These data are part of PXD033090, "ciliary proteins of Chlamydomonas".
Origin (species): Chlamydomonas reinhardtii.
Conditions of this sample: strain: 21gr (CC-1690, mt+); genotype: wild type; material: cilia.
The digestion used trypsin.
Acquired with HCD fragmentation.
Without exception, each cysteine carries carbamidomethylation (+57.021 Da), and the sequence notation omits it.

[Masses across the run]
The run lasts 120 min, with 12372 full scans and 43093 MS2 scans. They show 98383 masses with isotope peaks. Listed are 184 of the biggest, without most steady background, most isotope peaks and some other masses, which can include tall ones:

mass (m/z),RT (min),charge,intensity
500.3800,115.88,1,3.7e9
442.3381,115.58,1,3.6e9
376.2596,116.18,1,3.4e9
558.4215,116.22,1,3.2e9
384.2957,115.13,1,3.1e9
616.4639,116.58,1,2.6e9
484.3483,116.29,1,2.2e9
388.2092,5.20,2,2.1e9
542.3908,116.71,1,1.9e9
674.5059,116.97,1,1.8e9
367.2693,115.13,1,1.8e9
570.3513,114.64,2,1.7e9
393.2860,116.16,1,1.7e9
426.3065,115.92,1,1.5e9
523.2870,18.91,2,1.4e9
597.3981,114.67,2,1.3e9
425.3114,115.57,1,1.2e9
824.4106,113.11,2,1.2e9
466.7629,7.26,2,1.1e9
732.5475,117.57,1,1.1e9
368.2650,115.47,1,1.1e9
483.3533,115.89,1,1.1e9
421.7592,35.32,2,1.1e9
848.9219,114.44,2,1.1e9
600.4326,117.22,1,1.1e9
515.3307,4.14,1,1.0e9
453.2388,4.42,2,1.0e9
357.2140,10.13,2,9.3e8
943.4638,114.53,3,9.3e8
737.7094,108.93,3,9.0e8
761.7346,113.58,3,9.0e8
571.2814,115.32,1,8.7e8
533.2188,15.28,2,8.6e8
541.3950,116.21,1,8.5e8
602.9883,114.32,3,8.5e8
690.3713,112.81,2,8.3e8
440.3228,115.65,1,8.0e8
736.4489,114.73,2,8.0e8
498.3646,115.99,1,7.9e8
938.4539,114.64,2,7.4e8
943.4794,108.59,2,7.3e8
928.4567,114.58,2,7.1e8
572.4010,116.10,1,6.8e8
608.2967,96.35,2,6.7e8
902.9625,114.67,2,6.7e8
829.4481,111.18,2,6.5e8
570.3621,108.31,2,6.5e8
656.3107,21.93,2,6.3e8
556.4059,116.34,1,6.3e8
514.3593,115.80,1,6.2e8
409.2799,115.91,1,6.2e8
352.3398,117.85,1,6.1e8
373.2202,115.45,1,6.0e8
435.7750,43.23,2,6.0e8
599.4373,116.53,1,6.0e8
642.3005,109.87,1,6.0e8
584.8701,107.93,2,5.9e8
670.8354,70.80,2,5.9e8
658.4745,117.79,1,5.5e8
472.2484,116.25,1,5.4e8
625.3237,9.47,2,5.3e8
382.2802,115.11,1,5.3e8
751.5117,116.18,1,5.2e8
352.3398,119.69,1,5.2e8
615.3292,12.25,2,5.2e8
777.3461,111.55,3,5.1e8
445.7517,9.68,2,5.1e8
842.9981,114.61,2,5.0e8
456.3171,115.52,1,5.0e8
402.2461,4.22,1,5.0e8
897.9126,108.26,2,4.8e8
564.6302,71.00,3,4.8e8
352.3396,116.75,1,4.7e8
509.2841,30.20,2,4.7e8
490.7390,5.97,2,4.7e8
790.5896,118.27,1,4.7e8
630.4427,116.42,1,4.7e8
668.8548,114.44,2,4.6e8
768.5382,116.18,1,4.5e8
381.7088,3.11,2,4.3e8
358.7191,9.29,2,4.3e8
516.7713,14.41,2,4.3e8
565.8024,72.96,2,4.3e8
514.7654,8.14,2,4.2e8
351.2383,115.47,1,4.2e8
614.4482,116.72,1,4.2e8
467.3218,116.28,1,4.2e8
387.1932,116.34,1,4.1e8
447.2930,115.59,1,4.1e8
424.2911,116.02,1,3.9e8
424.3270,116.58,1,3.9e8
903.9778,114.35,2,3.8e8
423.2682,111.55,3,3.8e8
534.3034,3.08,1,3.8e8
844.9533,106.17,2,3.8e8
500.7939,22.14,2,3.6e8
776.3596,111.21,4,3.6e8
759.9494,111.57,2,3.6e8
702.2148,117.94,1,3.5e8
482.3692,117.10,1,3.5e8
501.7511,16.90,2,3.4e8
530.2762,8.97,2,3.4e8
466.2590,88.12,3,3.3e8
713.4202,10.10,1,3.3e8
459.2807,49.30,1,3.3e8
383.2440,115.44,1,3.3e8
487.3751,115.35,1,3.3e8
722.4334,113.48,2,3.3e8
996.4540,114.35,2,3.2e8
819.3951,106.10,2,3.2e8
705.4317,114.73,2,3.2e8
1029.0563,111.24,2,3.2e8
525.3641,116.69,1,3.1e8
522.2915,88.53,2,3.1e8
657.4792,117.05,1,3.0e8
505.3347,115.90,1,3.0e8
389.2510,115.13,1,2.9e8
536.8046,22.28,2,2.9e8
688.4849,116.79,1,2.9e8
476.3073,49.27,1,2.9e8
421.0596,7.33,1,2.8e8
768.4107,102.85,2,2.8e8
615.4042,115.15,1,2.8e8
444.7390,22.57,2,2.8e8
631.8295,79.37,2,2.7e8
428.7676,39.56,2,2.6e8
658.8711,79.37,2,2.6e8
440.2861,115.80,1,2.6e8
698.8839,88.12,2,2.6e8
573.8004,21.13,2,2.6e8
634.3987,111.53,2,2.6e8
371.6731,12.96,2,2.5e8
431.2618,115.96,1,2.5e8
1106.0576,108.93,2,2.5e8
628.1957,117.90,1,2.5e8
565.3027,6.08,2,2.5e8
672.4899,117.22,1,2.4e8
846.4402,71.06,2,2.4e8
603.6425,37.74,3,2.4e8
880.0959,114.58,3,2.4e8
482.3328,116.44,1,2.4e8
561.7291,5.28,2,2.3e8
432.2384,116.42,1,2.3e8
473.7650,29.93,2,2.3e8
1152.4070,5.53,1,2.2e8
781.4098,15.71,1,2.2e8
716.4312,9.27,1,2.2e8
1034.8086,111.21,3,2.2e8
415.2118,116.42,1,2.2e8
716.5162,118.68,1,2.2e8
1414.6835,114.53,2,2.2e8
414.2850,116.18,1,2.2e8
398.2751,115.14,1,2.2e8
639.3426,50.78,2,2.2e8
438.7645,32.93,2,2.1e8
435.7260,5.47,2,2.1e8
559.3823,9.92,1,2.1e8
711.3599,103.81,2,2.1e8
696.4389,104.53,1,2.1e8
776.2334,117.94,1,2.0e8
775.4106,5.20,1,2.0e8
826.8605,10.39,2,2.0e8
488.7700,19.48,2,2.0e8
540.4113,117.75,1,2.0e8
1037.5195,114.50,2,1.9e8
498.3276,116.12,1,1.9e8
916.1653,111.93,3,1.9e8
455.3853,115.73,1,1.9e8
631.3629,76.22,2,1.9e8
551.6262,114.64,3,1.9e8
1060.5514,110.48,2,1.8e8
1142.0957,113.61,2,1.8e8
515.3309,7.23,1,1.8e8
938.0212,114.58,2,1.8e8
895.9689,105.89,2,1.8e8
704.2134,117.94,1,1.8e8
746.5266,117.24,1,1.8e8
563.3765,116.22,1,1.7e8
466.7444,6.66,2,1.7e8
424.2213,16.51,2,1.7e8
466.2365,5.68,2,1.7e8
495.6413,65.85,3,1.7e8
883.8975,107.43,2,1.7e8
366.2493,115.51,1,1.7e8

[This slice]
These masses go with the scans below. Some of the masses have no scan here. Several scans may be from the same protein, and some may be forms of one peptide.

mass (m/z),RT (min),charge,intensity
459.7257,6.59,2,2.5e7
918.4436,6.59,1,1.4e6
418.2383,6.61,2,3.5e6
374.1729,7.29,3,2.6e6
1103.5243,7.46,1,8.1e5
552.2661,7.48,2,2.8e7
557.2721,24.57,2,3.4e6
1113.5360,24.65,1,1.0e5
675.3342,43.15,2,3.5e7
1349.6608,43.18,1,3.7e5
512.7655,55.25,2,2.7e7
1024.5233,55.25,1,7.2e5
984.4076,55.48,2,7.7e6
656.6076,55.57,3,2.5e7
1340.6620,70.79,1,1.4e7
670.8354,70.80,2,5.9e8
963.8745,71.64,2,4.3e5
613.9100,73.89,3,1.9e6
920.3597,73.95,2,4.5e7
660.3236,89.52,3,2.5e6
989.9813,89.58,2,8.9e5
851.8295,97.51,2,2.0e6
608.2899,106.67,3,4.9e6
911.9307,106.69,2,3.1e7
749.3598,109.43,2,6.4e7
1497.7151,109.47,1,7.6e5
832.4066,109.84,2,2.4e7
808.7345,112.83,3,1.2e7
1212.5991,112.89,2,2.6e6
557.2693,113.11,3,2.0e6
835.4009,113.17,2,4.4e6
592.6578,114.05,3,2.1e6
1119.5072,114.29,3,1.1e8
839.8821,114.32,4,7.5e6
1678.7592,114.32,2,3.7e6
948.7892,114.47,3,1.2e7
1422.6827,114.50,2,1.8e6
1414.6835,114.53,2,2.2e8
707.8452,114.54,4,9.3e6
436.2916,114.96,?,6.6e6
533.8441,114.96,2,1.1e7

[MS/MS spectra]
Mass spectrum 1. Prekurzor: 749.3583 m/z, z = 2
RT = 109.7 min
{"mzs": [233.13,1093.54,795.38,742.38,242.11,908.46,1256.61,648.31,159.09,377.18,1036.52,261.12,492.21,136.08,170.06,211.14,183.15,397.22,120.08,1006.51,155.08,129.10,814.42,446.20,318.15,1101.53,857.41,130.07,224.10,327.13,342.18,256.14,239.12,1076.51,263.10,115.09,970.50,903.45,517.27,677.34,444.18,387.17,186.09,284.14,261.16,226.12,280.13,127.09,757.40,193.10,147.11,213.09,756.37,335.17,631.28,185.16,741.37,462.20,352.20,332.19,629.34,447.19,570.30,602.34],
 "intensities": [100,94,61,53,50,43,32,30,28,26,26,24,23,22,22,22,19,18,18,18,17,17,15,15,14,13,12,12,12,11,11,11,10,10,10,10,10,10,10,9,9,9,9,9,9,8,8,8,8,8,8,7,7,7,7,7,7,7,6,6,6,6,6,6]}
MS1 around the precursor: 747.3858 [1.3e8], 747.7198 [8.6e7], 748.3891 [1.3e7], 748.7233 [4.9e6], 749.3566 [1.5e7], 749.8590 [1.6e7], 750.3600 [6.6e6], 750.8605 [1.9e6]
Sequences that fit:
- SGPYGQIFRPDNF, probability 0.99
Peak labels: F immonium at 120.08; GP-CO internal at 127.09; Y immonium at 136.08; GP internal at 155.08; GQ internal at 186.09; PD internal at 213.09; b3-H2O at 224.10; PY-CO internal at 233.13; b3 at 242.11; PY internal at 261.12; y2-NH3 at 263.10; y2 at 280.13; GPY internal at 318.15; PDN internal at 327.13; b4-H2O at 387.17; b5-H2O at 444.18; PYGQ internal at 446.20; b5 at 462.20; y4 at 492.21; y5-NH3 at 631.28; y5 at 648.31; y11(2+) at 677.34; y6 at 795.38; y7 at 908.46; b9 at 1006.51; y8 at 1036.52; y9-NH3 at 1076.51; y9 at 1093.54; y10 at 1256.61

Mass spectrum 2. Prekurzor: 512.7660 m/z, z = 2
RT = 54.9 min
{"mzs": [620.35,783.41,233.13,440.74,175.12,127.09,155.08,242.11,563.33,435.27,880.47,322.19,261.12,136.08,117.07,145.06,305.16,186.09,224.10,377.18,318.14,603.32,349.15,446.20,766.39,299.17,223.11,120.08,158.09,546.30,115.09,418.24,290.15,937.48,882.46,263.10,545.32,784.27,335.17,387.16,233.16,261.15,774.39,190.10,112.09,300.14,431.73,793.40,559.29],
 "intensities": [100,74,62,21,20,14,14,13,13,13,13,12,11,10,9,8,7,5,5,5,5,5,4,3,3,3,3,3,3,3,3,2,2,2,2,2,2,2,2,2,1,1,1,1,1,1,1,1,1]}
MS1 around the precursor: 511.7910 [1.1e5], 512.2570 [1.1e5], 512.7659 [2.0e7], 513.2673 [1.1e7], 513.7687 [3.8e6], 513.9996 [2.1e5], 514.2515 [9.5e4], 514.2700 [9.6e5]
Relative to scan 1, this peptide measures about 473.18 Da lighter. Shared peaks include scan 1's b3. Moved by the same mass: that scan's y6 to 322.19 (y2 here), y7 to 435.27 (y3 here), y8 to 563.33 (y4 here), y9 to 620.35 (y5 here), y10 to 783.41 (y6 here).
Sequences that fit:
- SGPYGQIFR, probability 0.99
Peak labels: R-NH3 immonium at 112.09; a2 at 117.07; F immonium at 120.08; GP-CO internal at 127.09; Y immonium at 136.08; b2 at 145.06; GP internal at 155.08; y1-NH3 at 158.09; y1 at 175.12; GQ internal at 186.09; b3-H2O at 224.10; PY-CO internal at 233.13; b3 at 242.11; PY internal at 261.12; GQI internal at 299.17; y2-NH3 at 305.16; GPY internal at 318.14; y2 at 322.19; YGQ internal at 349.15; b4-H2O at 387.16; y3-NH3 at 418.24; y3 at 435.27; y7(2+) at 440.74; PYGQ internal at 446.20; y4-H2O at 545.32; y4-NH3 at 546.30; PYGQI internal at 559.29; y4 at 563.33; y5-NH3 at 603.32; y5 at 620.35; y6-NH3 at 766.39; y6 at 783.41; y7 at 880.47; y8 at 937.48

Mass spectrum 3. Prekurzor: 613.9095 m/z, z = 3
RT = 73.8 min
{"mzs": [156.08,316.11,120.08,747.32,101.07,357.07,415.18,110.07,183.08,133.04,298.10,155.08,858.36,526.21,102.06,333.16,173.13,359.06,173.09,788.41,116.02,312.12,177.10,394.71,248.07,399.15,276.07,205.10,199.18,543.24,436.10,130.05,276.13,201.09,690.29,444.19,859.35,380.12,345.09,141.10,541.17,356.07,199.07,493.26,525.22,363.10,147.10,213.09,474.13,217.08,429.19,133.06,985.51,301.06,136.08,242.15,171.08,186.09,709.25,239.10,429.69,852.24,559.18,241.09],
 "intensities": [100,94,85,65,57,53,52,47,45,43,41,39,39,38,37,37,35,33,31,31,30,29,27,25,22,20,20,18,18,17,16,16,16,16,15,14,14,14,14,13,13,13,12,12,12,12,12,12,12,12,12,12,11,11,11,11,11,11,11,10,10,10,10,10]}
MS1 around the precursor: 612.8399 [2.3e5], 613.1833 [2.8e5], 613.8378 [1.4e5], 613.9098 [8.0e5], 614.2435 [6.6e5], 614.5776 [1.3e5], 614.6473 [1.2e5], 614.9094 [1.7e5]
Sequences that fit:
- EAESCDCLQGFQVCH, probability 0.99
Peak labels: Q immonium at 101.07; a1 at 102.06; H immonium at 110.07; F immonium at 120.08; C(cam) immonium at 133.04; y1 at 156.08; a2 at 173.09; GF-CO internal at 177.10; b2-H2O at 183.08; QG internal at 186.09; ES-H2O internal at 199.07; b2 at 201.09; GF internal at 205.10; ES internal at 217.08; LQ internal at 242.15; SC internal at 248.07; CD internal at 276.07; FQ internal at 276.13; y2-H2O at 298.10; b3-H2O at 312.12; y2 at 316.11; QGF internal at 333.16; SCD-H2O internal at 345.09; SCD internal at 363.10; b4-H2O at 399.15; y3 at 415.18; CDC internal at 436.10; y4-H2O at 525.22; y4-NH3 at 526.21; b5-H2O at 559.18; y6 at 747.32; b7 at 852.24; y7-NH3 at 858.36

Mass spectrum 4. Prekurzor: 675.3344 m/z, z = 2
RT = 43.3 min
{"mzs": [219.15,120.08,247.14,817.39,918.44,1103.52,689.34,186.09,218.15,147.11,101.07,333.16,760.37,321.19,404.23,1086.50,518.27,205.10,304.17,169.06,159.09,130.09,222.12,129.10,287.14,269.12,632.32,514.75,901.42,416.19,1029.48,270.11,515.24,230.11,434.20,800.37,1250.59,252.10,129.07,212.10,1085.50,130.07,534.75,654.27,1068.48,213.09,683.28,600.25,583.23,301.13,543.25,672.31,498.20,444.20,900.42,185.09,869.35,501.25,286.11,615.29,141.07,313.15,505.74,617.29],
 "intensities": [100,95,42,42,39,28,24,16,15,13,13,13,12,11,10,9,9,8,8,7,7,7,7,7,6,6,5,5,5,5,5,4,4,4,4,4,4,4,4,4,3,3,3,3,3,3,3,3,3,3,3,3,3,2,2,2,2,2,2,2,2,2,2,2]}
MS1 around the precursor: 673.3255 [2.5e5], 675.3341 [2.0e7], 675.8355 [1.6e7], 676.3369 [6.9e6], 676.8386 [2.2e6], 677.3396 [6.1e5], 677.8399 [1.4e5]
Sequences that fit:
- VFGQTGAGNNWAK, probability 0.99
Peak labels: Q immonium at 101.07; F immonium at 120.08; GA internal at 129.07; y1-H2O at 129.10; y1-NH3 at 130.09; y1 at 147.11; W immonium at 159.09; GQ internal at 186.09; FG internal at 205.10; QT-H2O internal at 212.10; y2 at 218.15; a2 at 219.15; QT internal at 230.11; b2 at 247.14; GQT-H2O internal at 269.12; GNN internal at 286.11; GQT internal at 287.14; NW internal at 301.13; b3 at 304.17; FGQ internal at 333.16; y3 at 404.23; FGQT internal at 434.20; y4-NH3 at 501.25; y10-H2O(2+) at 514.75; y10-NH3(2+) at 515.24; y4 at 518.27; y5-NH3 at 615.29; y5 at 632.32; y6-NH3 at 672.31; y6 at 689.34; y7 at 760.37; y8-NH3 at 800.37; y8 at 817.39; y9-H2O at 900.42; y9-NH3 at 901.42; y9 at 918.44; y11-H2O at 1085.50; y11-NH3 at 1086.50; y11 at 1103.52; y12 at 1250.59

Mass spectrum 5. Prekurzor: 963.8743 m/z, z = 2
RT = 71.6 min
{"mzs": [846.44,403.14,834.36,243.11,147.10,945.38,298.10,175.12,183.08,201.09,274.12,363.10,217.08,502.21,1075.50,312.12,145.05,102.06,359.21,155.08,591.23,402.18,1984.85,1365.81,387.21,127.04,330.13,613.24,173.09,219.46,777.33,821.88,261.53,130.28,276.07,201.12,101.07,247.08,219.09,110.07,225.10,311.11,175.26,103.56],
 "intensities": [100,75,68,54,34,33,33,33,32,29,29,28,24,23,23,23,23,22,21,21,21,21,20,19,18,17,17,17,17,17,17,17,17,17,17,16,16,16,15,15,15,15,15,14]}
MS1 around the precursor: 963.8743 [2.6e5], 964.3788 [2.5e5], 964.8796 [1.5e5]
Against scan 3, this peptide measures about 87.03 Da heavier. The peaks in common include that scan's b2. Moved by the same mass: that scan's y1 to 243.11 (y2 here), y2 to 403.14 (y3 here), y3 to 502.21 (y4 here), y6 to 834.36 (y7 here).
Sequences that fit:
- EAESCDCLQGFQVCHS, probability 0.99
Peak labels: Q immonium at 101.07; a1 at 102.06; H immonium at 110.07; a2 at 173.09; b2-H2O at 183.08; b2 at 201.09; ES internal at 217.08; y2-H2O at 225.10; y2 at 243.11; CL internal at 274.12; CD internal at 276.07; CH internal at 298.10; b3-H2O at 312.12; b3 at 330.13; SCD internal at 363.10; CLQ internal at 402.18; y3 at 403.14; y4 at 502.21; y5-NH3 at 613.24; y6 at 777.33; y7 at 834.36; y8-NH3 at 945.38; y9 at 1075.50

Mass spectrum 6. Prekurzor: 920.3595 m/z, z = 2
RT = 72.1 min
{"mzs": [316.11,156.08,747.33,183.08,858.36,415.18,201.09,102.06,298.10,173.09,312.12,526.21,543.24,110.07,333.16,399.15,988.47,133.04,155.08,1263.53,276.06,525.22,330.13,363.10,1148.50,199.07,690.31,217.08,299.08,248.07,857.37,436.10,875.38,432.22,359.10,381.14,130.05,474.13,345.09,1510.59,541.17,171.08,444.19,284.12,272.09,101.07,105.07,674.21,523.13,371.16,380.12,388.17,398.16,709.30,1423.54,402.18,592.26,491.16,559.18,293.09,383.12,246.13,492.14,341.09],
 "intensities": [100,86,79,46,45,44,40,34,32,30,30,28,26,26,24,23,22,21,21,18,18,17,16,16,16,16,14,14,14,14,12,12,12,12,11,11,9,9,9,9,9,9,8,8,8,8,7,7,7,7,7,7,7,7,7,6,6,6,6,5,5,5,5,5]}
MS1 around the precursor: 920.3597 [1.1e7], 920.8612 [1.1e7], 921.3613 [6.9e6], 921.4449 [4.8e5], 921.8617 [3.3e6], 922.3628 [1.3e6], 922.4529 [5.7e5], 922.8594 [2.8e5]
The same neutral mass as scan 3, in a different charge state, but 2 min earlier. The peaks in common include that scan's b2, y1, y2, y3 and y6.
Sequences that fit:
- EAESCDCLQGFQVCH, probability 0.99
Peak labels: Q immonium at 101.07; a1 at 102.06; H immonium at 110.07; C(cam) immonium at 133.04; y1 at 156.08; a2 at 173.09; b2-H2O at 183.08; ES-H2O internal at 199.07; b2 at 201.09; ES internal at 217.08; SC internal at 248.07; CD internal at 276.06; y2-H2O at 298.10; b3-H2O at 312.12; y2 at 316.11; b3 at 330.13; QGF internal at 333.16; SCD-H2O internal at 345.09; SCD internal at 363.10; QVC internal at 388.17; b4-H2O at 399.15; CLQ internal at 402.18; y3 at 415.18; GFQV internal at 432.22; CDC internal at 436.10; ESCD internal at 492.14; SCDC internal at 523.13; y4-H2O at 525.22; y4-NH3 at 526.21; y4 at 543.24; b5-H2O at 559.18; b6-H2O at 674.21; y5 at 690.31; y6 at 747.33; y7-NH3 at 858.36; y7 at 875.38; y8 at 988.47; y9 at 1148.50; y10 at 1263.53; y11 at 1423.54; y12 at 1510.59

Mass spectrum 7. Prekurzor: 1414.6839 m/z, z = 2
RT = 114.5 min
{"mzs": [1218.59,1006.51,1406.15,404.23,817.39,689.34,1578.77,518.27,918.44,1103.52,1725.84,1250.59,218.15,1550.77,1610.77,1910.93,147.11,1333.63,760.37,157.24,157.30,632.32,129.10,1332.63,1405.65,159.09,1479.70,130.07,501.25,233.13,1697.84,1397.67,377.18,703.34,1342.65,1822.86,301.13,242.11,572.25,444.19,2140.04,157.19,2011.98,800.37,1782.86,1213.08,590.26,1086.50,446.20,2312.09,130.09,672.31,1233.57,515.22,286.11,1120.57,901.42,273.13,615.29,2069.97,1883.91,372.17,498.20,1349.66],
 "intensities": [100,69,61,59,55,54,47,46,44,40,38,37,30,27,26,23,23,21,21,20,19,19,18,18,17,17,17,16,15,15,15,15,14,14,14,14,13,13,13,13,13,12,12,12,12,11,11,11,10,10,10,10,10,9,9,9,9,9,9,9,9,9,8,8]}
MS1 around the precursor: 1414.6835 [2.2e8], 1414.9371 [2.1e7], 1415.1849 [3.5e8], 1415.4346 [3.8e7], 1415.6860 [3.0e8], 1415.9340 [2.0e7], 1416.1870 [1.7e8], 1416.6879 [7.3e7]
Against scan 1, this peptide measures about 1330.65 Da heavier. Recurring here: that scan's b3 and b9. Moved by the same mass, divided by the ion's charge: scan 1's y2 to 1610.77 (y15 here), y4 to 1822.86 (y17 here), y11(2+) to 1342.65 (y24(2+) here).
Sequences that fit:
- SGPYGQIFRPDNFVFGQTGAGNNWAK, probability 0.99
Peak labels: y1-H2O at 129.10; y1-NH3 at 130.09; y1 at 147.11; W immonium at 159.09; y2 at 218.15; b3 at 242.11; NW-CO internal at 273.13; GNN internal at 286.11; NW internal at 301.13; NWA internal at 372.17; y3 at 404.23; b5-H2O at 444.19; PYGQ internal at 446.20; y4-NH3 at 501.25; y4 at 518.27; b6-H2O at 572.25; b6 at 590.26; y5-NH3 at 615.29; y5 at 632.32; y6-NH3 at 672.31; y6 at 689.34; b7 at 703.34; y7 at 760.37; y8-NH3 at 800.37; y8 at 817.39; y9-NH3 at 901.42; y9 at 918.44; b9 at 1006.51; y11-NH3 at 1086.50; y11 at 1103.52; b11 at 1218.59; y12-NH3 at 1233.57; y12 at 1250.59; b12 at 1332.63; b12 isotope at 1333.63; y24(2+) at 1342.65; y13 at 1349.66; b13 at 1479.70; a14 at 1550.77; b14 at 1578.77; y15 at 1610.77; a15 at 1697.84; b15 at 1725.84; b16 at 1782.86; y17 at 1822.86; b17 at 1910.93; b18 at 2011.98; b20 at 2140.04

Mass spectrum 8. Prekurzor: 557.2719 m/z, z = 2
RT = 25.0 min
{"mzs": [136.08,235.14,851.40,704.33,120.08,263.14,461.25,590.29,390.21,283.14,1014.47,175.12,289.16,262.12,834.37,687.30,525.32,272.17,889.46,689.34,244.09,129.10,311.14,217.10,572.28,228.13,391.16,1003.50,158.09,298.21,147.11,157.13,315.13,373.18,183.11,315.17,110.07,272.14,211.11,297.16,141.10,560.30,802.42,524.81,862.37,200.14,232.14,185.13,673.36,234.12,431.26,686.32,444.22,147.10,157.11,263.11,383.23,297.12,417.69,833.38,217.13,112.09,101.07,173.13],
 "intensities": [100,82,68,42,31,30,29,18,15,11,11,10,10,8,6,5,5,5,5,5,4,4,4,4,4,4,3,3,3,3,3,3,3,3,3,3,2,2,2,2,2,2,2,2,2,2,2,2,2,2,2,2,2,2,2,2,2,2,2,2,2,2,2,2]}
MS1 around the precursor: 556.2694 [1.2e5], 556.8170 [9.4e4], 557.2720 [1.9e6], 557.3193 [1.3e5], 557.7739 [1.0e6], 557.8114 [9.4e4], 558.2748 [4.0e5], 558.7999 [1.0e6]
Sequences that fit:
- VYFNEATGGR, probability 0.99
Peak labels: R-NH3 immonium at 112.09; F immonium at 120.08; Y immonium at 136.08; y1-H2O at 157.11; y1-NH3 at 158.09; y1 at 175.12; y2 at 232.14; FN-CO internal at 234.12; a2 at 235.14; NE internal at 244.09; FN internal at 262.12; b2 at 263.14; y3-NH3 at 272.14; YF-CO internal at 283.14; y3 at 289.16; NEA-H2O internal at 297.12; YF internal at 311.14; NEA internal at 315.13; y4-NH3 at 373.18; y4 at 390.21; FNE internal at 391.16; y8-NH3(2+) at 417.69; y5-NH3 at 444.22; y5 at 461.25; y6-H2O at 572.28; y6 at 590.29; y7-H2O at 686.32; y7-NH3 at 687.30; y7 at 704.33; y8-H2O at 833.38; y8-NH3 at 834.37; y8 at 851.40; y9 at 1014.47

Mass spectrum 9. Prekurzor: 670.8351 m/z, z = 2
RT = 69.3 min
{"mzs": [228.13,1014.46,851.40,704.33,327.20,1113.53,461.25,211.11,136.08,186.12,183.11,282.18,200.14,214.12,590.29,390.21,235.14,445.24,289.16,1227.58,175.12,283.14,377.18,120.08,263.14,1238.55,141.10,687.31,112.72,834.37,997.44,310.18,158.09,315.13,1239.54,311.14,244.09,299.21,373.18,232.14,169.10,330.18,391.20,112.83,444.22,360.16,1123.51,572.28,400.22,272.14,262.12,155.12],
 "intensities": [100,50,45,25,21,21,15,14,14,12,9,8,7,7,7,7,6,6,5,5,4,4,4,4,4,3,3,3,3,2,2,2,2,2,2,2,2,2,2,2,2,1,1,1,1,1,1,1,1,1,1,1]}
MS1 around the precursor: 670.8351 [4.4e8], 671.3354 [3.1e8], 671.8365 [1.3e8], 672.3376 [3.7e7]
Relative to scan 8, this peptide measures about 227.13 Da heavier. Shared peaks include that scan's y2, y3, y4, y5, y6, y7, y8 and y9.
Sequences that fit:
- INVYFNEATGGR, probability 0.99
Peak labels: F immonium at 120.08; Y immonium at 136.08; y1-NH3 at 158.09; y1 at 175.12; NV-CO internal at 186.12; a2 at 200.14; b2-NH3 at 211.11; NV internal at 214.12; b2 at 228.13; y2 at 232.14; VY-CO internal at 235.14; NE internal at 244.09; FN internal at 262.12; VY internal at 263.14; y3-NH3 at 272.14; YF-CO internal at 283.14; y3 at 289.16; a3 at 299.21; b3-NH3 at 310.18; YF internal at 311.14; NEA internal at 315.13; b3 at 327.20; y4-NH3 at 373.18; NVY internal at 377.18; y4 at 390.21; y5-NH3 at 444.22; y5 at 461.25; y6-H2O at 572.28; y6 at 590.29; y7-NH3 at 687.31; y7 at 704.33; y8-NH3 at 834.37; y8 at 851.40; y9-NH3 at 997.44; y9 at 1014.46; y10 at 1113.53; y11 at 1227.58

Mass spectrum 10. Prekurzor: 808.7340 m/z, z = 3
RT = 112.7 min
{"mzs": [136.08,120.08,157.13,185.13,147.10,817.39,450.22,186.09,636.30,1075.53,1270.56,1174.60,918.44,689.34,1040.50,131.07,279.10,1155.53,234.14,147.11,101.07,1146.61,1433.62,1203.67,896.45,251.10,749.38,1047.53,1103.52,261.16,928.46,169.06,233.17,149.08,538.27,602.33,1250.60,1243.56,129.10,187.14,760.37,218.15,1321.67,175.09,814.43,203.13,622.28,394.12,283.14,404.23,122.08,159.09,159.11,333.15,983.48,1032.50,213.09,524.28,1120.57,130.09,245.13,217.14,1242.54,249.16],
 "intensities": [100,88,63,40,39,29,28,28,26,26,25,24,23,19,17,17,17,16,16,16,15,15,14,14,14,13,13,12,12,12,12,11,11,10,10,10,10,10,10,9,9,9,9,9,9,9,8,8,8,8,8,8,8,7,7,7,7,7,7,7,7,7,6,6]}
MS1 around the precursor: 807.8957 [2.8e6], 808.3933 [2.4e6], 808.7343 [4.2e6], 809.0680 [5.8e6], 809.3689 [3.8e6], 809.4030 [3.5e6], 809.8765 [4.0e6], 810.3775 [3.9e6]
Against scan 7, this peptide measures about 404.17 Da lighter. Shared peaks include scan 7's y2, y3, y6, y7, y8, y9, y11 and y12. Shifted by that mass: that scan's b6 to 186.09 (b2 here), b9 to 602.33 (b5 here), b11 to 814.43 (b7 here), b12 to 928.46 (b8 here), b13 to 1075.53 (b9 here).
Sequences that fit:
- GQIFRPDNFVFGQTGAGNNWAK, probability 0.99
Peak labels: Q immonium at 101.07; F immonium at 120.08; y1-H2O at 129.10; y1-NH3 at 130.09; y1 at 147.11; W immonium at 159.09; b2-NH3 at 169.06; b2 at 186.09; y2 at 218.15; FGQ internal at 333.15; y3 at 404.23; b9(2+) at 538.27; b5 at 602.33; y6 at 689.34; y7 at 760.37; b7 at 814.43; y8 at 817.39; y9 at 918.44; b8 at 928.46; a9 at 1047.53; b9 at 1075.53; y11 at 1103.52; b10 at 1174.60; y12 at 1250.60; b11 at 1321.67

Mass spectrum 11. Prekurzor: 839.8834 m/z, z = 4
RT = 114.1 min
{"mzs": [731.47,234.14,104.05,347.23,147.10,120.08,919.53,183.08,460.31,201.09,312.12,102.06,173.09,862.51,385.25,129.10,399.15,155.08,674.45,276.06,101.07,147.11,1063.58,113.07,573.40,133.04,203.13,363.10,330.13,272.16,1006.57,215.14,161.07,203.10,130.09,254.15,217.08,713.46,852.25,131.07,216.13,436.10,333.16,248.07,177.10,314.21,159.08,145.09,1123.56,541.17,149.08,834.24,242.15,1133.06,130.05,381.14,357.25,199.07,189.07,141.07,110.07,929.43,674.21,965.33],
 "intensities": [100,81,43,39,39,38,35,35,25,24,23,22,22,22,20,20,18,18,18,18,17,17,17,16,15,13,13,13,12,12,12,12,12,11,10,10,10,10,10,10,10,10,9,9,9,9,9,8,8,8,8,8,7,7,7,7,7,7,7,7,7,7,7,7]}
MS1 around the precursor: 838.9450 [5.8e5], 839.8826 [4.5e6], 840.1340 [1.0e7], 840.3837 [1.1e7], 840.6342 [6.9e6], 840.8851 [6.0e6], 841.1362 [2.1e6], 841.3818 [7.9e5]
Sequences that fit:
- EAESCDCLQGFQVCHSLGGGTGSGMGTLLISK, probability 0.90
Peak labels: Q immonium at 101.07; a1 at 102.06; M immonium at 104.05; H immonium at 110.07; F immonium at 120.08; y1-H2O at 129.10; y1-NH3 at 130.09; C(cam) immonium at 133.04; GT-H2O internal at 141.07; y1 at 147.11; GT internal at 159.08; GM-CO internal at 161.07; a2 at 173.09; b2-H2O at 183.08; GM internal at 189.07; ES-H2O internal at 199.07; b2 at 201.09; TL internal at 215.14; y2-H2O at 216.13; ES internal at 217.08; y2 at 234.14; LQ internal at 242.15; SC internal at 248.07; GTL-H2O internal at 254.15; GTL internal at 272.16; CD internal at 276.06; b3-H2O at 312.12; LIS internal at 314.21; b3 at 330.13; QGF internal at 333.16; y3 at 347.23; SCD internal at 363.10; GTLL internal at 385.25; b4-H2O at 399.15; CDC internal at 436.10; y4 at 460.31; y5 at 573.40; b6-H2O at 674.21; y6 at 674.45; y7-H2O at 713.46; y7 at 731.47; b7-H2O at 834.24; b7 at 852.25; y8 at 862.51; y9 at 919.53; b8 at 965.33; y10 at 1006.57; y11 at 1063.58; y23-H2O(2+) at 1123.56

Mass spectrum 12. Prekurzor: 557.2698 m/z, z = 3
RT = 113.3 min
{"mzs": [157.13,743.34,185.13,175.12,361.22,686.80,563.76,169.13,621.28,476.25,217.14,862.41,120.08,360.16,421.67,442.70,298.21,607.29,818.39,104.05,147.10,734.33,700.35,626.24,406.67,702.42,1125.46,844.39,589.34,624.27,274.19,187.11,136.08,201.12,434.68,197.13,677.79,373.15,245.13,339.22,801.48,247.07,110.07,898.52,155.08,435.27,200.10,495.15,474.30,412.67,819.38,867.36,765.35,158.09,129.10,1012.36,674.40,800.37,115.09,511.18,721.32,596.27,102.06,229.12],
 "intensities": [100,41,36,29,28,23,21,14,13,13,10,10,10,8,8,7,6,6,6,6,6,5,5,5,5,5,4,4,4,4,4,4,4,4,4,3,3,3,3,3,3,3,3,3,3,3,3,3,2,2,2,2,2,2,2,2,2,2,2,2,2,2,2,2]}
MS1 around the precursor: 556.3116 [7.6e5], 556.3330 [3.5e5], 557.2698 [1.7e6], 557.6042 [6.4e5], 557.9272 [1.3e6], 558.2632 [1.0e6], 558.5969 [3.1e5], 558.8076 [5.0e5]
Sequences that fit:
- AILMDLEPGTMDSVR plus a sodium ion in place of a proton (+21.982 Da), site not determined, probability 0.90
Peak labels: M immonium at 104.05; PG internal at 155.08; a2 at 157.13; y1-NH3 at 158.09; y1 at 175.12; b2 at 185.13; SV internal at 187.11; DL-CO internal at 201.12; LM-CO internal at 217.14; DL internal at 229.12; LM internal at 245.13; MD internal at 247.07; y2 at 274.19; b3 at 298.21; LMD internal at 360.16; y3 at 361.22; y4 at 476.25; MDLE[+21.9819] internal at 511.18; y10(2+) at 563.76; y5 at 607.29; y11(2+) at 621.28; y12-H2O(2+) at 677.79; y12(2+) at 686.80; y13-H2O(2+) at 734.33; y13(2+) at 743.34; y8 at 862.41

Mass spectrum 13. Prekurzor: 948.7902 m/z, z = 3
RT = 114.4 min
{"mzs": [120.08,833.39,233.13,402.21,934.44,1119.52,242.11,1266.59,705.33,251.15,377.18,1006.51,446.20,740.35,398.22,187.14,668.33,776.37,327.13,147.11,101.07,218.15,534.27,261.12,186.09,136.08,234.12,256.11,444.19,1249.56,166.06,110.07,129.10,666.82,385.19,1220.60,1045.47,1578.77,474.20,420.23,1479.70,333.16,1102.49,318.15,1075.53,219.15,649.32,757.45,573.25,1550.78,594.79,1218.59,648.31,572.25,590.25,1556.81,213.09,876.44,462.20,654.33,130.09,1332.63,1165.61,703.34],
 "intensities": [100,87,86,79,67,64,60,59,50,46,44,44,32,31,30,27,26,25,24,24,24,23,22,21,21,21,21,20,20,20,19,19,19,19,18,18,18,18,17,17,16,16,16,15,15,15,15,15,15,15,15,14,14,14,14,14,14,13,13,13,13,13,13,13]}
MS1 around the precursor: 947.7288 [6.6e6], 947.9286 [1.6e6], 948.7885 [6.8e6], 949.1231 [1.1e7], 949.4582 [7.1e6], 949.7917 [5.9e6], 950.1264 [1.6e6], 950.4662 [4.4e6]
Compared with scan 7, this peptide measures about 16.00 Da heavier. The peaks in common include scan 7's b7, b9, b11, b12, b13, b14, y1 and y2. Moved by the same mass: scan 7's y3 to 420.23, y4 to 534.27, y5 to 648.31, y6 to 705.33, y7 to 776.37.
Sequences that fit:
- SGPYGQIFRPDNFVFGQTGAGNNW[+15.9949]AK, probability 0.90
Peak labels: Q immonium at 101.07; F immonium at 120.08; y1-H2O at 129.10; y1-NH3 at 130.09; Y immonium at 136.08; y1 at 147.11; GQ internal at 186.09; PD internal at 213.09; y2 at 218.15; PY-CO internal at 233.13; b3 at 242.11; PY internal at 261.12; GPY internal at 318.15; PDN internal at 327.13; FGQ internal at 333.16; y3-H2O at 402.21; y3 at 420.23; b5-H2O at 444.19; PYGQ internal at 446.20; b5 at 462.20; PDNF internal at 474.20; y4 at 534.27; b6-H2O at 572.25; b6 at 590.25; y5 at 648.31; b12(2+) at 666.82; b7 at 703.34; y6 at 705.33; b13(2+) at 740.35; y7 at 776.37; y8 at 833.39; y9 at 934.44; b9 at 1006.51; y10-NH3 at 1045.47; y11-NH3 at 1102.49; y11 at 1119.52; b11 at 1218.59; y22(2+) at 1220.60; y12-NH3 at 1249.56; y12 at 1266.59; b12 at 1332.63; b13 at 1479.70; a14 at 1550.78; b14 at 1578.77

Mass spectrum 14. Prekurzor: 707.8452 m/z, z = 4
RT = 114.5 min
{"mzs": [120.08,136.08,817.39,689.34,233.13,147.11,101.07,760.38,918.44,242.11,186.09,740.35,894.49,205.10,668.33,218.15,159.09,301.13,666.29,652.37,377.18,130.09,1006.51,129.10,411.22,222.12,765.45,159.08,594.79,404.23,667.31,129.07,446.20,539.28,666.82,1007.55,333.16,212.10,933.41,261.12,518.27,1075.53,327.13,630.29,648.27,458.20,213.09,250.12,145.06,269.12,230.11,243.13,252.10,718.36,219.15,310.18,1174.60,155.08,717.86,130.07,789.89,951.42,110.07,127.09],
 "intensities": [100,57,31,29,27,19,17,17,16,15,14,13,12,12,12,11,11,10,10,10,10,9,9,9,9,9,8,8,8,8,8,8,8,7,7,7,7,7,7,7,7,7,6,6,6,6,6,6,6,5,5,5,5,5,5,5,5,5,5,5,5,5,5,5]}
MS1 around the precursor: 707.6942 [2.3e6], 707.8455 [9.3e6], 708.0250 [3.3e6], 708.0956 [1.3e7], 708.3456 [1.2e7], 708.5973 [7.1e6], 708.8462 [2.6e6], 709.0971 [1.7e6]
The same neutral mass as scan 7, in a different charge state and at about the same time. Shared peaks include that scan's y1, y2, y3, y4, y6, y7, y8 and y9.
Sequences that fit:
- SGPYGQIFRPDNFVFGQTGAGNNWAK, probability 0.99
Peak labels: Q immonium at 101.07; F immonium at 120.08; GP-CO internal at 127.09; GA internal at 129.07; y1-H2O at 129.10; y1-NH3 at 130.09; Y immonium at 136.08; b2 at 145.06; y1 at 147.11; GP internal at 155.08; TG internal at 159.08; W immonium at 159.09; GQ internal at 186.09; FG internal at 205.10; QT-H2O internal at 212.10; PD internal at 213.09; y2 at 218.15; QT internal at 230.11; PY-CO internal at 233.13; b3 at 242.11; PY internal at 261.12; NW internal at 301.13; PDN internal at 327.13; FGQ internal at 333.16; y3 at 404.23; PYGQ internal at 446.20; y4 at 518.27; b12(2+) at 666.82; y6 at 689.34; b13(2+) at 740.35; y7 at 760.38; b14(2+) at 789.89; y8 at 817.39; y9 at 918.44; b9 at 1006.51

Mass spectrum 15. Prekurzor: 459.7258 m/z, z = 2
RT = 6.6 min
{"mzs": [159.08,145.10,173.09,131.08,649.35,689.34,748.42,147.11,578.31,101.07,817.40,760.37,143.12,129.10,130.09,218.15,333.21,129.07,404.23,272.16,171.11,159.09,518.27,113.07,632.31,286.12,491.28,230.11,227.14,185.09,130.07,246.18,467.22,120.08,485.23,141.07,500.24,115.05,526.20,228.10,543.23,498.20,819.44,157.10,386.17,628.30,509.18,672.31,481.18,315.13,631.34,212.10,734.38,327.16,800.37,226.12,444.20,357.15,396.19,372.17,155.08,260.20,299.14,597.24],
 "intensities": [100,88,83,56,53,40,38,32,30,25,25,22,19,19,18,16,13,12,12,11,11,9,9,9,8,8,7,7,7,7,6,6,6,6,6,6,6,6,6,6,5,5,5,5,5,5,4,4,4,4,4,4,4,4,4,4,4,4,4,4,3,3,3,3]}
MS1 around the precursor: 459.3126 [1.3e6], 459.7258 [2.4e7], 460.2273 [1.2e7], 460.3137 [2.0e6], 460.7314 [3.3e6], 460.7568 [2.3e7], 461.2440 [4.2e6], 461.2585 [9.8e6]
Compared with scan 4, the neutral mass is about 431.22 Da lighter. Shared peaks include scan 4's y1, y2, y3, y4, y5, y6, y7 and y8.
Sequences that fit:
- TGAGNNWAK, probability 0.99
Peak labels: y1-H2O at 129.10; y1-NH3 at 130.09; a2 at 131.08; b2-H2O at 141.07; y1 at 147.11; b2 at 159.08; W immonium at 159.09; b3-H2O at 212.10; y2 at 218.15; b3 at 230.11; GNN internal at 286.12; AGNN internal at 357.15; NWA internal at 372.17; y3 at 404.23; y4 at 518.27; y5 at 632.31; y6-NH3 at 672.31; y6 at 689.34; y7 at 760.37; y8-NH3 at 800.37; y8 at 817.40

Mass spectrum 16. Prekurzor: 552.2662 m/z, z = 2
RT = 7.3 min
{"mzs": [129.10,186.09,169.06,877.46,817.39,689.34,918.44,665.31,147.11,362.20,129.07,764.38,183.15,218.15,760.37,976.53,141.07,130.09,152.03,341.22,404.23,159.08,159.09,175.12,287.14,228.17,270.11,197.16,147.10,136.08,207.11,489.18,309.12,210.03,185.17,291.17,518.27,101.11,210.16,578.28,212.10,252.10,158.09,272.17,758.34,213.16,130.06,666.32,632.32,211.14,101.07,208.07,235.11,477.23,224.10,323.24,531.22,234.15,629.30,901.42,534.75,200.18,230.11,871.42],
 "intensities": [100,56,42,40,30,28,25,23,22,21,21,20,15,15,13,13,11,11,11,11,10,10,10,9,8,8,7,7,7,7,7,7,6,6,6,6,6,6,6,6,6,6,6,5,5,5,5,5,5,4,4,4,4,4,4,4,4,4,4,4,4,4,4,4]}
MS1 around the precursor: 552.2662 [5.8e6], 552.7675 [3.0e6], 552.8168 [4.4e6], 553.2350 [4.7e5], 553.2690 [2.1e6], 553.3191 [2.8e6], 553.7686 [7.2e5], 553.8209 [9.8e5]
Against scan 15, the neutral mass is about 185.08 Da heavier. Recurring here: that scan's y1, y2, y3, y4, y5, y6, y7 and y8.
Sequences that fit:
- GQTGAGNNWAK, probability 0.99
Peak labels: Q immonium at 101.07; K immonium at 101.11; y1-H2O at 129.10; y1-NH3 at 130.09; y1 at 147.11; a2 at 158.09; W immonium at 159.09; b2-NH3 at 169.06; b2 at 186.09; TGA-H2O internal at 212.10; y2 at 218.15; TGA internal at 230.11; b3-NH3 at 270.11; b3 at 287.14; y3 at 404.23; y4 at 518.27; y5 at 632.32; y6 at 689.34; y7 at 760.37; y8 at 817.39; y9-NH3 at 901.42; y9 at 918.44

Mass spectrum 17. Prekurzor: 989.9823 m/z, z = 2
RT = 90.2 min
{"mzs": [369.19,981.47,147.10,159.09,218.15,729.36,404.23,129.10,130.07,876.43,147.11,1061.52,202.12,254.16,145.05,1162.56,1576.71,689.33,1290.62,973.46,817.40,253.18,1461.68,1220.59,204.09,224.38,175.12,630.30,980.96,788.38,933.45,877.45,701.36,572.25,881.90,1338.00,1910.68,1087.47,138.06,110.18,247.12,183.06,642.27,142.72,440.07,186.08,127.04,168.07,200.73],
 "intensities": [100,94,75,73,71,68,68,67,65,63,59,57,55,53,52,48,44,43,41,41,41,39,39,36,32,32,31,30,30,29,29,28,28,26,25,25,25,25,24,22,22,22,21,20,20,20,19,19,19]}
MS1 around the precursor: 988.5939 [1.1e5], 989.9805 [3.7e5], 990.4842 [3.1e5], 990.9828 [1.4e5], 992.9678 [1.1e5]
Against scan 10, the neutral mass is about 445.23 Da lighter. Recurring here: scan 10's y1, y2, y3, y6 and y8. Shifted by that mass: scan 10's b7 to 369.19 (b3 here), b9 to 630.30 (b5 here), b10 to 729.36 (b6 here), b11 to 876.43 (b7 here).
Sequences that fit:
- RPDNFVFGQTGAGNNWAK, probability 0.99
Peak labels: y1-H2O at 129.10; y1 at 147.11; W immonium at 159.09; y2 at 218.15; b2 at 254.16; b3 at 369.19; y3 at 404.23; b5 at 630.30; y6 at 689.33; b6 at 729.36; b15(2+) at 788.38; y8 at 817.40; b7 at 876.43; b8 at 933.45; parent-H2O(2+) at 980.96; parent-NH3(2+) at 981.47; b9 at 1061.52; b10 at 1162.56; b12 at 1290.62; b14 at 1461.68

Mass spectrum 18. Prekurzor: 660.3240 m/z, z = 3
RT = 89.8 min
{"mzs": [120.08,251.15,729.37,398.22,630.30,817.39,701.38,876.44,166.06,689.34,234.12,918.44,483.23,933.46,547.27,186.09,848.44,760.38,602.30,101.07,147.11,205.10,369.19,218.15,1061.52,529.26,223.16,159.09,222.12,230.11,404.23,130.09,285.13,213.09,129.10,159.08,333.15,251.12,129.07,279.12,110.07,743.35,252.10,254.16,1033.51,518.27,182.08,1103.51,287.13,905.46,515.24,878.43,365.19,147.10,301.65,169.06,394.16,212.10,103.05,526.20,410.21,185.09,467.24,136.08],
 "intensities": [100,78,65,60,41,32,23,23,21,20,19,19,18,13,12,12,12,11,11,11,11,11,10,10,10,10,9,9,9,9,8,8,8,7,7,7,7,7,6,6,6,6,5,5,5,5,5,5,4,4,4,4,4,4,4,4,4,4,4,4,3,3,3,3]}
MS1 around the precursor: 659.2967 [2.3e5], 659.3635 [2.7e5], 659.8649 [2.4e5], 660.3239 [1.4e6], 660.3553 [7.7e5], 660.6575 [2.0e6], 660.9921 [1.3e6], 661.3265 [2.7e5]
The same neutral mass as scan 17, at another charge and at about the same time. Shared peaks include that scan's b7, b8, b9, y1, y2, y3, y6 and y8.
Sequences that fit:
- RPDNFVFGQTGAGNNWAK, probability 0.99
Peak labels: Q immonium at 101.07; F immonium at 120.08; GA internal at 129.07; y1-H2O at 129.10; y1-NH3 at 130.09; y1 at 147.11; TG internal at 159.08; W immonium at 159.09; PD-CO internal at 185.09; GQ internal at 186.09; FG internal at 205.10; QT-H2O internal at 212.10; PD internal at 213.09; y2 at 218.15; QT internal at 230.11; b2 at 254.16; GQT internal at 287.13; FGQ internal at 333.15; b6(2+) at 365.19; b3 at 369.19; y3 at 404.23; b8(2+) at 467.24; b4 at 483.23; y10-NH3(2+) at 515.24; y4 at 518.27; a5 at 602.30; b5 at 630.30; y6 at 689.34; a6 at 701.38; b6 at 729.37; y7-NH3 at 743.35; y7 at 760.38; y8 at 817.39; a7 at 848.44; b7 at 876.44; a8 at 905.46; y9 at 918.44; b8 at 933.46; b9 at 1061.52

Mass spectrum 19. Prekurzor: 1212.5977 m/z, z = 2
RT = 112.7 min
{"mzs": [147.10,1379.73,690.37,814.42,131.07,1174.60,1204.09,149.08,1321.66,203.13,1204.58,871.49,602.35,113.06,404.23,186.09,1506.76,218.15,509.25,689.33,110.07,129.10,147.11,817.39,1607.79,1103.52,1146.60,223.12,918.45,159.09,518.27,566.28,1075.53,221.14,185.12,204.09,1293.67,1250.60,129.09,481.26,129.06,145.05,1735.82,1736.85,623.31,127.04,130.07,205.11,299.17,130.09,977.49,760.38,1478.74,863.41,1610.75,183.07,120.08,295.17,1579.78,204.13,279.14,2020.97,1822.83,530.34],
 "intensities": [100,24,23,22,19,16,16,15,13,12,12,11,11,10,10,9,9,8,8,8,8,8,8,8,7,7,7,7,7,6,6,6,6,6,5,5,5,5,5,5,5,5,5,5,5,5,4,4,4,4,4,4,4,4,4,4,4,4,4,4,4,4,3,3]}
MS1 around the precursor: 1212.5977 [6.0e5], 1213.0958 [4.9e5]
The same neutral mass as scan 10, at another charge and at about the same time. The peaks in common include scan 10's y2, y3, y6, y7, y8, y9, y11 and y12.
Sequences that fit:
- GQIFRPDNFVFGQTGAGNNWAK, probability 0.99
Peak labels: F immonium at 120.08; y1-H2O at 129.10; y1-NH3 at 130.09; y1 at 147.11; W immonium at 159.09; b2 at 186.09; y2 at 218.15; b3 at 299.17; y3 at 404.23; y4 at 518.27; b5 at 602.35; y6 at 689.33; y7 at 760.38; b7 at 814.42; y8 at 817.39; y16(2+) at 863.41; y9 at 918.45; b9 at 1075.53; y11 at 1103.52; a10 at 1146.60; b10 at 1174.60; parent-NH3(2+) at 1204.09; y12 at 1250.60; a11 at 1293.67; b11 at 1321.66; y14-H2O at 1478.74; b13 at 1506.76; b14 at 1607.79; y15 at 1610.75; b16 at 1735.82; y17 at 1822.83; b19 at 2020.97

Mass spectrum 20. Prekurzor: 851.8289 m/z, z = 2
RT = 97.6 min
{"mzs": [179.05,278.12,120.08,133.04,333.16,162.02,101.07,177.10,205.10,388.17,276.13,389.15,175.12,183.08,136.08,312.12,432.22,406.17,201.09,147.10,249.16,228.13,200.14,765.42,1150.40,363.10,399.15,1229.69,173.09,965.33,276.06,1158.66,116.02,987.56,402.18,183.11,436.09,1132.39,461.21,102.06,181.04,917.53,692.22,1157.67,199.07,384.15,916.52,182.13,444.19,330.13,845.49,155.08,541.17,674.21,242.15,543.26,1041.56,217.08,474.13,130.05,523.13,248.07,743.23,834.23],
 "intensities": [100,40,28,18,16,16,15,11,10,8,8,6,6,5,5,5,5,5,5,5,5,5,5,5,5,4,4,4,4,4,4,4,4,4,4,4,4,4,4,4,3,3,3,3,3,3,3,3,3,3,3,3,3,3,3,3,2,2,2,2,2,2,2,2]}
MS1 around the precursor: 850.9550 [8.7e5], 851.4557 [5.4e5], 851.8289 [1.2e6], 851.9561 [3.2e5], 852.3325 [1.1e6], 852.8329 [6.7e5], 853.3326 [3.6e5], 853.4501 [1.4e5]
Relative to scan 6, the neutral mass is about 137.06 Da lighter. Shared peaks include that scan's b2 and b3. Moved by the same mass: scan 6's y2 to 179.05 (y1 here), y3 to 278.12 (y2 here), y4 to 406.17 (y3 here).
Sequences that fit:
- EAESCDCLQGFQVC, probability 0.99
Peak labels: Q immonium at 101.07; a1 at 102.06; F immonium at 120.08; C(cam) immonium at 133.04; a2 at 173.09; GF-CO internal at 177.10; y1 at 179.05; b2-H2O at 183.08; ES-H2O internal at 199.07; QV-CO internal at 200.14; b2 at 201.09; GF internal at 205.10; ES internal at 217.08; QV internal at 228.13; LQ internal at 242.15; SC internal at 248.07; CD internal at 276.06; FQ internal at 276.13; y2 at 278.12; b3-H2O at 312.12; b3 at 330.13; QGF internal at 333.16; SCD internal at 363.10; y3-H2O at 388.17; y3-NH3 at 389.15; b4-H2O at 399.15; CLQ internal at 402.18; y3 at 406.17; GFQV internal at 432.22; CDC internal at 436.09; QGFQ internal at 461.21; SCDC internal at 523.13; b6-H2O at 674.21; b6 at 692.22; b7-H2O at 834.23; b8 at 965.33; b10-H2O at 1132.39

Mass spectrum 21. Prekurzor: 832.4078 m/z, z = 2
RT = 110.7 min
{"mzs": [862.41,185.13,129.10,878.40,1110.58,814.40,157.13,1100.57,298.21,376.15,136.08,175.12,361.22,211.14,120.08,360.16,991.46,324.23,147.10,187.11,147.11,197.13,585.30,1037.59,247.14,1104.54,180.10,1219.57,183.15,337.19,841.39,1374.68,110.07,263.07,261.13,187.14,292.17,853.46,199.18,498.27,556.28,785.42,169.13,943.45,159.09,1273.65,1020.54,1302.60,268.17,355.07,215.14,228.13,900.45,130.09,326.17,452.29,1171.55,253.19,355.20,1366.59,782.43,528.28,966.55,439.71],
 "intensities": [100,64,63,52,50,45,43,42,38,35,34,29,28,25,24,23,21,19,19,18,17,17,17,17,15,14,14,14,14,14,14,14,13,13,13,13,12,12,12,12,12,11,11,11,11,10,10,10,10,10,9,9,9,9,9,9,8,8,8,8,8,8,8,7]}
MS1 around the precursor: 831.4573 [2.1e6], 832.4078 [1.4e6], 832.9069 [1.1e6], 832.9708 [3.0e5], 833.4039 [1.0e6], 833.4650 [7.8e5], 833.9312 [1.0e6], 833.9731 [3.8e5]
Compared with scan 12, the neutral mass is about 5.99 Da lighter. Recurring here: scan 12's b2, b3, y1, y3 and y8.
Sequences that fit:
- AILM[+15.9949]DLEPGTMDSVR, probability 0.99
Peak labels: a2 at 157.13; y1 at 175.12; b2 at 185.13; b3 at 298.21; y3 at 361.22; LM[+15.9949]D internal at 376.15; y8 at 862.41; y9 at 991.46; y10 at 1104.54; y11 at 1219.57; y12-CH4SO at 1302.60; y12 at 1366.59

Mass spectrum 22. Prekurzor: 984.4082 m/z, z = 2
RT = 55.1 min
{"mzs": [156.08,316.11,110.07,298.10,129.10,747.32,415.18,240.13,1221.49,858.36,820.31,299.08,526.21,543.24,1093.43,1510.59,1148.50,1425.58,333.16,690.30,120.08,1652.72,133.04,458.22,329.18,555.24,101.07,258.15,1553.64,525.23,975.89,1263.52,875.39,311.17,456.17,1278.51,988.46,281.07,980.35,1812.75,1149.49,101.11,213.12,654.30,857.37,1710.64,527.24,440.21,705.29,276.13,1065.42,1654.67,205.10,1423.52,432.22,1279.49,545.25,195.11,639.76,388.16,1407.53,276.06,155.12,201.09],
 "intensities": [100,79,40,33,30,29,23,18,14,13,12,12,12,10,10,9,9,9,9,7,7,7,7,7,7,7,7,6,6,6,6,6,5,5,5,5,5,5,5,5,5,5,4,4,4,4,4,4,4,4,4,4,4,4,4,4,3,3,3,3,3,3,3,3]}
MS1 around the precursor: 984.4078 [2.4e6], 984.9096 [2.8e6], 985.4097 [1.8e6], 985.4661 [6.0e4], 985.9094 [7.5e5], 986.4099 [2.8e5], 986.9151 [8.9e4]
Compared with scan 3, the neutral mass is about 128.10 Da heavier. Shared peaks include scan 3's y1, y2, y3 and y6. Shifted by that mass: scan 3's b2 to 329.18 (b3 here), b7 to 980.35 (b8 here).
Sequences that fit:
- KEAESCDCLQGFQVCH, probability 0.99
Peak labels: Q immonium at 101.07; a1 at 101.11; H immonium at 110.07; F immonium at 120.08; C(cam) immonium at 133.04; y1 at 156.08; EA internal at 201.09; GF internal at 205.10; b2-H2O at 240.13; b2 at 258.15; CD internal at 276.06; FQ internal at 276.13; y2-H2O at 298.10; b3-H2O at 311.17; y2 at 316.11; b3 at 329.18; QGF internal at 333.16; QVC internal at 388.16; y3 at 415.18; GFQV internal at 432.22; b4-H2O at 440.21; b4 at 458.22; y4-H2O at 525.23; y4-NH3 at 526.21; b5-H2O at 527.24; y4 at 543.24; b5 at 545.25; b11(2+) at 639.76; y5 at 690.30; b6 at 705.29; y6 at 747.32; b7 at 820.31; y7-NH3 at 858.36; y7 at 875.39; parent-NH3(2+) at 975.89; b8 at 980.35; y8 at 988.46; b9 at 1093.43; y9 at 1148.50; b10 at 1221.49; y10 at 1263.52; b11 at 1278.51; b12 at 1425.58; y12 at 1510.59; b13 at 1553.64; b14 at 1652.72; b15 at 1812.75

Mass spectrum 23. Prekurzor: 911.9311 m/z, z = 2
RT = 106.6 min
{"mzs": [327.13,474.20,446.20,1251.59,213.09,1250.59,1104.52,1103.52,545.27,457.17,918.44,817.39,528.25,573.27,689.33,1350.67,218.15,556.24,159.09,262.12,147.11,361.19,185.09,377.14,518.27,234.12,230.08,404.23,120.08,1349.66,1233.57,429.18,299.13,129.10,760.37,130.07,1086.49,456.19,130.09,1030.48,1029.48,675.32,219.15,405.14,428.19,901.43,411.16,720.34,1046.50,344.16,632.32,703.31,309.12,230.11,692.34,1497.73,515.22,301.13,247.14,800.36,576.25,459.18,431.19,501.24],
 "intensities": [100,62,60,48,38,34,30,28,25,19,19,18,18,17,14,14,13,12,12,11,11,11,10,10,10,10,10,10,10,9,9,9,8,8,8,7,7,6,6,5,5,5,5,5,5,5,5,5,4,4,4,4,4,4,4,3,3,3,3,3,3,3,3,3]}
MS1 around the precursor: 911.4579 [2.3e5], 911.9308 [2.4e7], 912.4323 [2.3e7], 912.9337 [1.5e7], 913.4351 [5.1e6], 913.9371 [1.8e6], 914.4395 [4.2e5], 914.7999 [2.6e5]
Relative to scan 17, this peptide measures about 156.10 Da lighter. Recurring here: scan 17's y1, y2, y3, y6 and y8. Moved by the same mass: scan 17's b3 to 213.09 (b2 here), b5 to 474.20 (b4 here), b6 to 573.27 (b5 here), b7 to 720.34 (b6 here).
Sequences that fit:
- PDNFVFGQTGAGNNWAK, probability 0.99
Peak labels: F immonium at 120.08; y1-H2O at 129.10; y1-NH3 at 130.09; y1 at 147.11; W immonium at 159.09; a2 at 185.09; b2 at 213.09; y2 at 218.15; FV-CO internal at 219.15; DN internal at 230.08; QT internal at 230.11; NF-CO internal at 234.12; FV internal at 247.14; NF internal at 262.12; a3 at 299.13; NW internal at 301.13; b3-H2O at 309.12; b3 at 327.13; GQTG internal at 344.16; NFV internal at 361.19; DNF internal at 377.14; y3 at 404.23; a4 at 446.20; b4-H2O at 456.19; b4-NH3 at 457.17; b4 at 474.20; y4-NH3 at 501.24; y4 at 518.27; a5 at 545.27; b5-NH3 at 556.24; b5 at 573.27; y5 at 632.32; y6 at 689.33; a6 at 692.34; b6-NH3 at 703.31; b6 at 720.34; y7 at 760.37; y8-NH3 at 800.36; y8 at 817.39; y9 at 918.44; y10-NH3 at 1029.48; y10-NH3 isotope at 1030.48; y10 at 1046.50; y11-NH3 at 1086.49; y11 at 1103.52; y11 isotope at 1104.52; y12-NH3 at 1233.57; y12 at 1250.59; y12 isotope at 1251.59; y13 at 1349.66; y13 isotope at 1350.67

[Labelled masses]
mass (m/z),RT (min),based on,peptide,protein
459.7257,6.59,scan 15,TGAGNNWAK,TUBB1
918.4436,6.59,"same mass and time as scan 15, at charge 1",TGAGNNWAK,TUBB1
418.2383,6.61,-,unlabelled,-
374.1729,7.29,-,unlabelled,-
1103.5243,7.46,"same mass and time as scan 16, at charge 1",GQTGAGNNWAK,TUBB1
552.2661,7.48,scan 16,GQTGAGNNWAK,TUBB1
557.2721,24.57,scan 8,VYFNEATGGR,TUBB1
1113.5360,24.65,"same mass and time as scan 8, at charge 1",VYFNEATGGR,TUBB1
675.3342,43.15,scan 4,VFGQTGAGNNWAK,TUBB1
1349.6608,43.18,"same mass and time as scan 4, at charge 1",VFGQTGAGNNWAK,TUBB1
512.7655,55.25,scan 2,SGPYGQIFR,TUBB1
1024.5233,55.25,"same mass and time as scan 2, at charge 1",SGPYGQIFR,TUBB1
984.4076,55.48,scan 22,KEAESCDCLQGFQVCH,TUBB1
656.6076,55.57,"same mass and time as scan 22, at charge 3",KEAESCDCLQGFQVCH,TUBB1
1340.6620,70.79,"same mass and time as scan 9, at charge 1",INVYFNEATGGR,TUBB1
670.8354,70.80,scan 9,INVYFNEATGGR,TUBB1
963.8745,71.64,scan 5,EAESCDCLQGFQVCHS,TUBB1
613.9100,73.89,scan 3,EAESCDCLQGFQVCH,TUBB1
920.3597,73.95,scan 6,EAESCDCLQGFQVCH,TUBB1
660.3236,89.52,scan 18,RPDNFVFGQTGAGNNWAK,TUBB1
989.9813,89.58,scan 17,RPDNFVFGQTGAGNNWAK,TUBB1
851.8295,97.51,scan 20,EAESCDCLQGFQVC,TUBB1
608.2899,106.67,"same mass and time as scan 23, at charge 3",PDNFVFGQTGAGNNWAK,TUBB1
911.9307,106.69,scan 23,PDNFVFGQTGAGNNWAK,TUBB1
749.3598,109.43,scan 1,SGPYGQIFRPDNF,TUBB1
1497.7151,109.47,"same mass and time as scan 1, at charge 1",SGPYGQIFRPDNF,TUBB1
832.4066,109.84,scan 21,AILM[+15.9949]DLEPGTMDSVR,TUBB1
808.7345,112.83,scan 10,GQIFRPDNFVFGQTGAGNNWAK,TUBB1
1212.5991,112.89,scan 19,GQIFRPDNFVFGQTGAGNNWAK,TUBB1
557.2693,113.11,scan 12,"AILMDLEPGTMDSVR and a sodium ion in place of a proton (+21.982 Da), position not fixed by the fragments",TUBB1
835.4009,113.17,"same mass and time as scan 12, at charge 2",AILMDLEPGTMDSVR with a sodium ion in place of a proton (+21.982 Da); the site is not settled,TUBB1
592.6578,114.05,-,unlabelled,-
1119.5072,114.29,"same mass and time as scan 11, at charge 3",EAESCDCLQGFQVCHSLGGGTGSGMGTLLISK,TUBB1
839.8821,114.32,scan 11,EAESCDCLQGFQVCHSLGGGTGSGMGTLLISK,TUBB1
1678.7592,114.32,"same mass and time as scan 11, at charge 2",EAESCDCLQGFQVCHSLGGGTGSGMGTLLISK,TUBB1
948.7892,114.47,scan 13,SGPYGQIFRPDNFVFGQTGAGNNW[+15.9949]AK,TUBB1
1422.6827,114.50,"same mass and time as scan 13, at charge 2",SGPYGQIFRPDNFVFGQTGAGNNW[+15.9949]AK,TUBB1
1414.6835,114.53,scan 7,SGPYGQIFRPDNFVFGQTGAGNNWAK,TUBB1
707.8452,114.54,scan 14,SGPYGQIFRPDNFVFGQTGAGNNWAK,TUBB1
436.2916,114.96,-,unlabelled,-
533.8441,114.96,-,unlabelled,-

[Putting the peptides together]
- Scans 1, 2, 3, 4, 5, 6, 7, 8, 9, 10, 11, 12, 13, 14, 15, 16, 17, 18, 19, 20, 21, 22 and 23: 17 peptides of Tubulin beta-1/beta-2 chain (TUBB1, P04690). These scans cover residues 47-58, 63-103 and 122-154 of its 443 residues.